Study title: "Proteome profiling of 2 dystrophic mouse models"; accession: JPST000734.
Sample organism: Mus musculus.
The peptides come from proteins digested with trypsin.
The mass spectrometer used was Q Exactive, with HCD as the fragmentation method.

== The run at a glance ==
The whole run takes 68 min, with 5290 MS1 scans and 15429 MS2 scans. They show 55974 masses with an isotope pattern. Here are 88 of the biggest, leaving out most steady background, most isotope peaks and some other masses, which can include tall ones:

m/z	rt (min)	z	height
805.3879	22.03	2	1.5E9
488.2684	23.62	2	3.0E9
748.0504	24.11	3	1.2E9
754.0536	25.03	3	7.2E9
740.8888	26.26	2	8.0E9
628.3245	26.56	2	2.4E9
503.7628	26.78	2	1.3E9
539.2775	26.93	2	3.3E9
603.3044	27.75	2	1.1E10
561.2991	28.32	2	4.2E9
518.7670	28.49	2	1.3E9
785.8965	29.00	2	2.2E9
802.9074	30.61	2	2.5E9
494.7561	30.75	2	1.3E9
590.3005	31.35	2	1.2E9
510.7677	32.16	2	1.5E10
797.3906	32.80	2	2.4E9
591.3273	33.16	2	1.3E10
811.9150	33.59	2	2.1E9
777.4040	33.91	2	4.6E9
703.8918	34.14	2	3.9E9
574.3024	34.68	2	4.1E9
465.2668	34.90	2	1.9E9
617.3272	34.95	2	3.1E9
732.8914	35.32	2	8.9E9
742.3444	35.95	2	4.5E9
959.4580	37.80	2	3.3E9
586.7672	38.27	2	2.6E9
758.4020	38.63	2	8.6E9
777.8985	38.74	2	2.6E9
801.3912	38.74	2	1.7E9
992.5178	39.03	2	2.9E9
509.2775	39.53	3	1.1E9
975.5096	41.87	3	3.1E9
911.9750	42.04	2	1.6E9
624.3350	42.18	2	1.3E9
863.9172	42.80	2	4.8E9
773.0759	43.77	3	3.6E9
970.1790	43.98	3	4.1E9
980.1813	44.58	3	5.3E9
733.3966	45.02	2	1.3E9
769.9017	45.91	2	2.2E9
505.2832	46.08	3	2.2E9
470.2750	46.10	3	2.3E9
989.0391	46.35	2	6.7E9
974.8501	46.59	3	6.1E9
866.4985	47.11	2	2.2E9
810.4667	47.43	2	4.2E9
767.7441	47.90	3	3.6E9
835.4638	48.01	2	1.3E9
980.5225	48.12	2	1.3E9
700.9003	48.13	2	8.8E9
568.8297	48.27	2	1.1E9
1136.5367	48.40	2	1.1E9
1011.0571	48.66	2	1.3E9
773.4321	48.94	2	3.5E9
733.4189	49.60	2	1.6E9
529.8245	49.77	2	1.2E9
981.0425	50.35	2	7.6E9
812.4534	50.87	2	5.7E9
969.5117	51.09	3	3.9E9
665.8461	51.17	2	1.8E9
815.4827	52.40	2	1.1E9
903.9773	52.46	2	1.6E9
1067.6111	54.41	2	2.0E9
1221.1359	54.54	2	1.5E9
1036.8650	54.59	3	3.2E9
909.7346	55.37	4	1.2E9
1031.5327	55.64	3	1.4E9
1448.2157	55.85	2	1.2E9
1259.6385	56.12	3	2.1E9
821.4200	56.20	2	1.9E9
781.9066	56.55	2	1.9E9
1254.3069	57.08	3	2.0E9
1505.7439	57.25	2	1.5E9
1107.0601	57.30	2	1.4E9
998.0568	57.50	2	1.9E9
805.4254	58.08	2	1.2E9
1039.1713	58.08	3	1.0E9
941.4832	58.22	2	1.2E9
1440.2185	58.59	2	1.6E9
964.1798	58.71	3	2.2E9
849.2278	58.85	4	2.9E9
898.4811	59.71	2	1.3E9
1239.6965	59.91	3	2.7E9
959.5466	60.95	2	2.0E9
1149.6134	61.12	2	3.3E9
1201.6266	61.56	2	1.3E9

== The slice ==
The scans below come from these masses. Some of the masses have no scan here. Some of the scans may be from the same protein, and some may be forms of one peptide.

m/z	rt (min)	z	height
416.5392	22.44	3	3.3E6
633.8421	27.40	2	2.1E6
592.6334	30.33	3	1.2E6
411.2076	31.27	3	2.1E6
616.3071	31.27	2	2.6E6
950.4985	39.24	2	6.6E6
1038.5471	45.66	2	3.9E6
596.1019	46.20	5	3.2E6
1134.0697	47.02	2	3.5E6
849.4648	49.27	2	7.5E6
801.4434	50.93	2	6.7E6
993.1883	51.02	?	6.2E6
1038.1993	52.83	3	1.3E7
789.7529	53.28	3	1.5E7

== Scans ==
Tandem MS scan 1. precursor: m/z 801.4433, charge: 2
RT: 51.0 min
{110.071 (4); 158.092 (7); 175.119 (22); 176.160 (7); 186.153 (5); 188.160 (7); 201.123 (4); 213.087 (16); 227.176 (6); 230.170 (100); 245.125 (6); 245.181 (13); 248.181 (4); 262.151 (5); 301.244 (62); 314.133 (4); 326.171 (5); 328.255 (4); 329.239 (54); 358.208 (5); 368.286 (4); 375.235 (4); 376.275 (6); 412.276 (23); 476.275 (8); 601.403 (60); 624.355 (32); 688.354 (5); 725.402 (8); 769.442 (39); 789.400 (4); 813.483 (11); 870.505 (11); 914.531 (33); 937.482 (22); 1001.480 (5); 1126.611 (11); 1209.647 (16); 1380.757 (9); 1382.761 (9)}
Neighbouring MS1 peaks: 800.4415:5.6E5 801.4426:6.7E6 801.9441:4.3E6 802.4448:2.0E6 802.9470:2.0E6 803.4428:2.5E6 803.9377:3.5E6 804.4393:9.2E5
What it could be:
* (+229.16)-VM(+15.99)PDTPDILLSR: 99%
Peaks accounted for: y1-NH3+ 158.092 | y1+ 175.119 | LS internal 201.123 | PD internal 213.087 | IL internal 227.176 | intact tag 230.170 | y2-NH3+ 245.125 | y2+ 262.151 | a1+ 301.244 | PDT internal 314.133 | PDI internal 326.171 | b1+ 329.239 | y3-NH3+ 358.208 | y3+ 375.235 | b2-CH4SO+ 412.276 | b2+ 476.275 | y5+ 601.403 | b4-CH4SO+ 624.355 | b4+ 688.354 | b5-CH4SO+ 725.402 | prec-CH4SO++ 769.442 | b5+ 789.400 | y7+ 813.483 | y8+ 914.531 | b7-CH4SO+ 937.482 | b7+ 1001.480 | y10+ 1126.611 | b9-H2O+ 1209.647

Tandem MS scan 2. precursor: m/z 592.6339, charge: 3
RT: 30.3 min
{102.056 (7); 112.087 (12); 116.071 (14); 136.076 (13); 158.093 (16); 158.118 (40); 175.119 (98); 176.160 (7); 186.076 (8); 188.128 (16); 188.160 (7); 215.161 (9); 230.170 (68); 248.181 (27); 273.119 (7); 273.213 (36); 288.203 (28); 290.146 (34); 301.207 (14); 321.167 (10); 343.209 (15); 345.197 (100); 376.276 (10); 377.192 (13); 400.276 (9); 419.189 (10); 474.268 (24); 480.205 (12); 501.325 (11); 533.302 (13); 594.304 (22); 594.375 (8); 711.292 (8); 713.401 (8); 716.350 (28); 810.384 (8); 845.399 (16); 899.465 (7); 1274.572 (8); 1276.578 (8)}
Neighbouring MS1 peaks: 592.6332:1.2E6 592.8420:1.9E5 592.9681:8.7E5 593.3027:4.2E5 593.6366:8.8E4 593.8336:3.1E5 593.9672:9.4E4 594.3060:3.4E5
What it could be:
* (+229.16)-N(+0.98)YK(+229.16)AEYEEDR: 99%
Peaks accounted for: imm(E) 102.056 | imm(R-NH3) 112.087 | imm(Y) 136.076 | y1-NH3+ 158.093 | y1+ 175.119 | intact tag 230.170 | y2-NH3+ 273.119 | y2+ 290.146 | b1+ 345.197 | y3+ 419.189 | b5++ 533.302 | y5+ 711.292 | y9++ 716.350

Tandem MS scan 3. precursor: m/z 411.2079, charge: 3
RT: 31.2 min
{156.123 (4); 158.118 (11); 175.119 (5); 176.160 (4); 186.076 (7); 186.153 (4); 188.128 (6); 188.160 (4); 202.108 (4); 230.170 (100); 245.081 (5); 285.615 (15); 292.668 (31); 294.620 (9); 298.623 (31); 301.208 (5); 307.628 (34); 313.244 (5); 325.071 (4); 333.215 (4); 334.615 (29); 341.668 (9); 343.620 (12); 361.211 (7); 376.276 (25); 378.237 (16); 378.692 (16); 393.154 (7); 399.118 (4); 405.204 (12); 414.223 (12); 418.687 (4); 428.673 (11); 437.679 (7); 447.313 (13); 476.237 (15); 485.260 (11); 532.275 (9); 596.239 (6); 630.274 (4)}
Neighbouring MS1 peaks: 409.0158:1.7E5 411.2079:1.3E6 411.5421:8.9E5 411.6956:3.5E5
What it could be:
* (+229.16)-MDGDVAK(+229.16) plus a calcium ion in place of two protons (+37.947 Da), site not determined: 90%
Peaks accounted for: intact tag 230.170 | a1+ 333.215 | y4-NH3++ 341.668 | b1+ 361.211 | y1+ 376.276 | y5++ 378.692 | prec-H2O+++ 405.204 | y2+ 447.313 | b2+ 476.237

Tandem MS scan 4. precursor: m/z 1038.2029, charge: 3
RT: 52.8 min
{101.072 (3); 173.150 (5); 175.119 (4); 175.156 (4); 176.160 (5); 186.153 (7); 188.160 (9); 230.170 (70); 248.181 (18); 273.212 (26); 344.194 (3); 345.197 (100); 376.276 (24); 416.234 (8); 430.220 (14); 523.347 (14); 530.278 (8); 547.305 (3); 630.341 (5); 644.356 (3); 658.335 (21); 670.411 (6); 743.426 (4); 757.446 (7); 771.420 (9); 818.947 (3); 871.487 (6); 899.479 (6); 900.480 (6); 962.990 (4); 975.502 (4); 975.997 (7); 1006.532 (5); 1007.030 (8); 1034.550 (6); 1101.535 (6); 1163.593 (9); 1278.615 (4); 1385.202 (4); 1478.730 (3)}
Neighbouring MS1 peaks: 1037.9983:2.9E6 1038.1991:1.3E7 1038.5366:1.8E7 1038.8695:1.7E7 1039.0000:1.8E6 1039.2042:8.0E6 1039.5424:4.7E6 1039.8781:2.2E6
What it could be:
* (+229.16)-N(+0.98)ANQIQSDNVYK(+229.16)DEYNSFFK(+229.16): 99%
Peaks accounted for: imm(Q) 101.072 | intact tag 230.170 | b1+ 345.197 | y1+ 376.276 | b2+ 416.234 | y2+ 523.347 | b3+ 530.278 | a4+ 630.341 | b4+ 658.335 | y3+ 670.411 | a5+ 743.426 | y4+ 757.446 | b5+ 771.420 | y5+ 871.487 | b6+ 899.479 | b6+ iso1 900.480 | b13++ 975.502 | b13++ iso1 975.997 | y12++ 1006.532 | y12++ iso1 1007.030 | y6+ 1034.550 | b8+ 1101.535 | y7+ 1163.593 | y8+ 1278.615

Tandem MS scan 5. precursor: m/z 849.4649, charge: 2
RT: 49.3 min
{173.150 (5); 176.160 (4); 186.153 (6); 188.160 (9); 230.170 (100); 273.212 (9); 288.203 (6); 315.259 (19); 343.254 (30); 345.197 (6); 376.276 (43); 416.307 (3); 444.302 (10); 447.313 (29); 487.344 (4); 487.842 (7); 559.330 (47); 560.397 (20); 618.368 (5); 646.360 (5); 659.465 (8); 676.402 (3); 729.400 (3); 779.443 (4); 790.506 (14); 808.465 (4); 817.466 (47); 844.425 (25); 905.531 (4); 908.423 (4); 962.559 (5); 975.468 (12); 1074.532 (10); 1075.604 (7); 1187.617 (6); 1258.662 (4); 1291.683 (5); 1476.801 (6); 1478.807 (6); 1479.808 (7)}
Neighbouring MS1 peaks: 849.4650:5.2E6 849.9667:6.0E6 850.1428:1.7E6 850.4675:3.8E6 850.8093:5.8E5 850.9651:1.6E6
What it could be:
* (+229.16)-LTDSM(+15.99)DMVLAK(+229.16): 99%
Peaks accounted for: intact tag 230.170 | a1+ 315.259 | b1+ 343.254 | y1+ 376.276 | a2+ 416.307 | b2+ 444.302 | y2+ 447.313 | b3+ 559.330 | y3+ 560.397 | a4+ 618.368 | b4+ 646.360 | y4+ 659.465 | b5-CH4SO+ 729.400 | y5+ 790.506 | prec-CH4SO++ 817.466 | b6-CH4SO+ 844.425 | y6+ 905.531 | b6+ 908.423 | b7-CH4SO+ 975.468 | b8-CH4SO+ 1074.532 | y8-CH4SO+ 1075.604 | b9-CH4SO+ 1187.617 | b10-CH4SO+ 1258.662 | y10-CH4SO+ 1291.683

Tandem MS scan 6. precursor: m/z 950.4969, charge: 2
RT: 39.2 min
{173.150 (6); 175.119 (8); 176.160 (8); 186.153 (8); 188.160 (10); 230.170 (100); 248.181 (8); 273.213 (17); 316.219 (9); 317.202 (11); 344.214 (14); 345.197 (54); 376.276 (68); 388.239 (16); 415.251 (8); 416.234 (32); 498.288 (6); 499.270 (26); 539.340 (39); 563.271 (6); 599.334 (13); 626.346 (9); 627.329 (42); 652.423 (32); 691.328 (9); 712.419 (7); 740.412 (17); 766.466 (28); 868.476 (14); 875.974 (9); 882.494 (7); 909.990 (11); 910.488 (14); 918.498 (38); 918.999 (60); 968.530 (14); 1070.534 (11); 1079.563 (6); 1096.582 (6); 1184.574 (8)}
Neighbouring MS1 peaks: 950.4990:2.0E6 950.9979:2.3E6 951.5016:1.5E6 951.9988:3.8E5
What it could be:
* (+229.16)-N(+0.98)AM(+15.99)QIQSDNLYK(+229.16): 98%
Peaks accounted for: intact tag 230.170 | a1+ 317.202 | b1+ 345.197 | y1+ 376.276 | a2+ 388.239 | b2+ 416.234 | b3-CH4SO+ 499.270 | y2+ 539.340 | b3+ 563.271 | b4-CH4SO+ 627.329 | y3+ 652.423 | b4+ 691.328 | b5-CH4SO+ 740.412 | y4+ 766.466 | b6-CH4SO+ 868.476 | prec-CH4SO++ 918.498 | prec-CH4SO++ iso1 918.999 | y6+ 968.530 | b8-CH4SO+ 1070.534 | y7-NH3+ 1079.563 | y7+ 1096.582 | b9-CH4SO+ 1184.574

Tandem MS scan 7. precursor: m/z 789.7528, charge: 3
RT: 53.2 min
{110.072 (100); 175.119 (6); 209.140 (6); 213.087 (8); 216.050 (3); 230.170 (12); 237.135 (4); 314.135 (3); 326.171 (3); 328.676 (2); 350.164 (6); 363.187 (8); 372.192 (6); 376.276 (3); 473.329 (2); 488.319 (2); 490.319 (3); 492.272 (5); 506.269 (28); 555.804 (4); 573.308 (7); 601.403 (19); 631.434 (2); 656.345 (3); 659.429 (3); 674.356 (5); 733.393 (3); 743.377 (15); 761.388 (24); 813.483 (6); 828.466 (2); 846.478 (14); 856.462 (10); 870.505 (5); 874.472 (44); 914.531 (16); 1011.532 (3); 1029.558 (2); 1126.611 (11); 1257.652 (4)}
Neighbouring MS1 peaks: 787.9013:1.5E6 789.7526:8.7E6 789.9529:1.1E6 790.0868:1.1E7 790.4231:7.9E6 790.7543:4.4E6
Relative to scan 1, this peptide measures about 765.36 Da heavier. Recurring here: scan 1's y1+, y5+, y7+, y8+ and y10+.
What it could be:
* (+229.16)-DK(+100.02)TSIHVMPDTPDILLSR: 90%
Peaks accounted for: imm(H) 110.072 | y1+ 175.119 | HV-CO internal 209.140 | PD internal 213.087 | intact tag 230.170 | HV internal 237.135 | PDT internal 314.135 | PDI internal 326.171 | b3-H2O++ 328.676 | b4-H2O++ 372.192 | y4+ 488.319 | b6++ 506.269 | b7++ 555.804 | b2+ 573.308 | y5+ 601.403 | b3-H2O+ 656.345 | b3+ 674.356 | a4+ 733.393 | b4-H2O+ 743.377 | b4+ 761.388 | y7+ 813.483 | a5+ 846.478 | b5-H2O+ 856.462 | b5+ 874.472 | y8+ 914.531 | b6+ 1011.532 | y9+ 1029.558 | y10+ 1126.611 | y11+ 1257.652

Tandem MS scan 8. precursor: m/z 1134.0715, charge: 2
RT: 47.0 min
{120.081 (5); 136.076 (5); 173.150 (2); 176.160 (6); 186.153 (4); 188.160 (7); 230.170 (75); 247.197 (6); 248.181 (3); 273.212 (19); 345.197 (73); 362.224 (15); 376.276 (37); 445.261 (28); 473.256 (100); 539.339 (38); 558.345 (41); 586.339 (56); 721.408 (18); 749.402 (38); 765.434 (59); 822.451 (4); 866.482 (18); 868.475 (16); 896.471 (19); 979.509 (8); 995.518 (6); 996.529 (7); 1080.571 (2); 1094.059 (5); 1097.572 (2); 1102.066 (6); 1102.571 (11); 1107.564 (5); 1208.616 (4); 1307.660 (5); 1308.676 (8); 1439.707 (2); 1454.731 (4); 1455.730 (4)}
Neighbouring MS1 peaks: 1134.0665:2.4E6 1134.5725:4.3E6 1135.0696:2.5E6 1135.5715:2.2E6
What it could be:
* (+229.16)-DQIYFM(+15.99)QTETPEYK(+229.16): 99%
Peaks accounted for: imm(F) 120.081 | imm(Y) 136.076 | intact tag 230.170 | b1+ 345.197 | y1+ 376.276 | a2+ 445.261 | b2+ 473.256 | y2+ 539.339 | a3+ 558.345 | b3+ 586.339 | a4+ 721.408 | b4+ 749.402 | y4+ 765.434 | y5+ 866.482 | a5+ 868.475 | b5+ 896.471 | b6-CH4SO+ 979.509 | y6+ 995.518 | y6+ iso1 996.529 | prec-CH4SO++ 1102.066 | prec-CH4SO++ iso1 1102.571 | b7-CH4SO+ 1107.564 | b8-CH4SO+ 1208.616 | y9-CH4SO+ 1307.660 | y10-CH4SO+ 1454.731 | y10-CH4SO+ iso1 1455.730

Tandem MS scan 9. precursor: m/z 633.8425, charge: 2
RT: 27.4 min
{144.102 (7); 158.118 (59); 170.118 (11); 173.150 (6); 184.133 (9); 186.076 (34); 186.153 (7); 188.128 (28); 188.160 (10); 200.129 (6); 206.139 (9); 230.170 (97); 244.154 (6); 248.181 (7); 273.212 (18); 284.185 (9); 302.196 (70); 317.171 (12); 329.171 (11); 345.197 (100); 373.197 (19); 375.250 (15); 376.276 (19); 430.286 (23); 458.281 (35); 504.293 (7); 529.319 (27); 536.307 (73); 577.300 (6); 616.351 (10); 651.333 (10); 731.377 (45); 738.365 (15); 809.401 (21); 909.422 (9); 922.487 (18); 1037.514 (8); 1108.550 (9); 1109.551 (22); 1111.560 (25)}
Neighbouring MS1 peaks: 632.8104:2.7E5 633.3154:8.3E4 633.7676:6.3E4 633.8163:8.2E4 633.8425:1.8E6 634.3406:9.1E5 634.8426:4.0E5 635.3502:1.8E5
What it could be:
* (+229.16)-N(+0.98)IASDC(+57.02)K(+229.16): 99%
Peaks accounted for: intact tag 230.170 | b1+ 345.197 | y1+ 376.276 | a2+ 430.286 | b2+ 458.281 | b3+ 529.319 | y2+ 536.307 | b4+ 616.351 | y3+ 651.333 | b5+ 731.377 | y4+ 738.365 | y5+ 809.401 | y6+ 922.487

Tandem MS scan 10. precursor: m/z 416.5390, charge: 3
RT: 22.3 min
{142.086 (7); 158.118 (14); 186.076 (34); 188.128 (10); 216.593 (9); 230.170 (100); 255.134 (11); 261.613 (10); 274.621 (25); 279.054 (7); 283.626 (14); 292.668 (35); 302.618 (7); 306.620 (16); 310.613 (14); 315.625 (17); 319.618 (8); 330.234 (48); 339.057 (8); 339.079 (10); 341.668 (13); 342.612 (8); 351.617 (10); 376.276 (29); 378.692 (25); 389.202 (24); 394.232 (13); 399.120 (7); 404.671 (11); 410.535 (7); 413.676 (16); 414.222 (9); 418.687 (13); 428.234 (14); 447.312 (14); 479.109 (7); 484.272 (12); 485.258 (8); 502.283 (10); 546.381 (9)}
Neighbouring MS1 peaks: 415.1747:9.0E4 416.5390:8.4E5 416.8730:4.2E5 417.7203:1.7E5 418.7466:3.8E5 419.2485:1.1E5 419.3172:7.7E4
What it could be:
* (+229.16)-M(+15.99)DGDVAK(+229.16) with a calcium ion in place of two protons (+37.947 Da) (unlocalised): 40%
* anything else: 60%
Peaks accounted for: intact tag 230.170 | y4-NH3++ 341.668 | y1+ 376.276 | y5++ 378.692 | prec-H2O+++ 410.535 | b2-CH4SO+ 428.234 | y2+ 447.312 | b3-CH4SO+ 485.258 | y3+ 546.381

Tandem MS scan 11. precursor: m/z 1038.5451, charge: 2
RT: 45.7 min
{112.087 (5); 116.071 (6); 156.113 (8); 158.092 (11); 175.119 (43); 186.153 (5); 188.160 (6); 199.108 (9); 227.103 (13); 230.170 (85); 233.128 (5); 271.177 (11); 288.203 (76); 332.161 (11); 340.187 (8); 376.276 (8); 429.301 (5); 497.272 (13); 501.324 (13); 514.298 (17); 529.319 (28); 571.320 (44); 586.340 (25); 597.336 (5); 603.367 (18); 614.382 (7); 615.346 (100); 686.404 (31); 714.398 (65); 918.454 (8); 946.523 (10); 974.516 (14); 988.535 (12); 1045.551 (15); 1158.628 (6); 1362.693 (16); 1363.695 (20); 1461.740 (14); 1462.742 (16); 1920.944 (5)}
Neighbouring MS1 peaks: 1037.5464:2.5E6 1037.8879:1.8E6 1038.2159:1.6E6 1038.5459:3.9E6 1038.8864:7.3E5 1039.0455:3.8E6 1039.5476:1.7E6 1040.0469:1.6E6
What it could be:
* (+229.16)-AK(+100.02)GQPYAITSDTPELR: 90%
Peaks accounted for: imm(R-NH3) 112.087 | y1-NH3+ 158.092 | y1+ 175.119 | TP internal 199.108 | PE internal 227.103 | intact tag 230.170 | y2-NH3+ 271.177 | y2+ 288.203 | PYA internal 332.161 | PEL internal 340.187 | y4-NH3+ 497.272 | a2+ 501.324 | y4+ 514.298 | b2+ 529.319 | b3+ 586.340 | y5-H2O+ 597.336 | y5+ 615.346 | a4+ 686.404 | b4+ 714.398 | y8+ 918.454 | a6+ 946.523 | b6+ 974.516 | b7+ 1045.551 | b8+ 1158.628 | y12+ 1362.693 | y12+ iso1 1363.695 | b11+ 1461.740 | b11+ iso1 1462.742

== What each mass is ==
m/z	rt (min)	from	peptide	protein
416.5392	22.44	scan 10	(+229.16)-M(+15.99)DGDVAK(+229.16) plus a calcium ion in place of two protons (+37.947 Da), site not determined (only a guess)	Neb, if the peptide is right
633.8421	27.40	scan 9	(+229.16)-N(+0.98)IASDC(+57.02)K(+229.16)	Neb
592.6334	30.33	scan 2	(+229.16)-N(+0.98)YK(+229.16)AEYEEDR	Neb
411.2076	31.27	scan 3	(+229.16)-MDGDVAK(+229.16), carrying a calcium ion in place of two protons (+37.947 Da) at an undetermined site	Neb
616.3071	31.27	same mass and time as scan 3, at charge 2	(+229.16)-MDGDVAK(+229.16), carrying a calcium ion in place of two protons (+37.947 Da) at an undetermined site	Neb
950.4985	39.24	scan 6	(+229.16)-N(+0.98)AM(+15.99)QIQSDNLYK(+229.16)	Neb
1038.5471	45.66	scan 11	(+229.16)-AK(+100.02)GQPYAITSDTPELR	Neb
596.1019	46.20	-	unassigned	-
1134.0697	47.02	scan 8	(+229.16)-DQIYFM(+15.99)QTETPEYK(+229.16)	Neb
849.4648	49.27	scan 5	(+229.16)-LTDSM(+15.99)DMVLAK(+229.16)	Neb
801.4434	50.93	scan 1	(+229.16)-VM(+15.99)PDTPDILLSR	Neb
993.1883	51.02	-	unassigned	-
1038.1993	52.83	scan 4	(+229.16)-N(+0.98)ANQIQSDNVYK(+229.16)DEYNSFFK(+229.16)	Neb
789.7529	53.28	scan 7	(+229.16)-DK(+100.02)TSIHVMPDTPDILLSR	Neb

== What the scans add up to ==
- Scans 1, 2, 3, 4, 5, 6, 7, 8, 9 and 11: 10 peptides of Nebulin (Neb, A0A571BF58). These scans cover residues 103-118, 134-140, 316-329, 452-461, 1421-1440, 1564-1570, 1665-1676, 1751-1768 and 2211-2221 of its 7523 residues. Scan 10 may belong here too.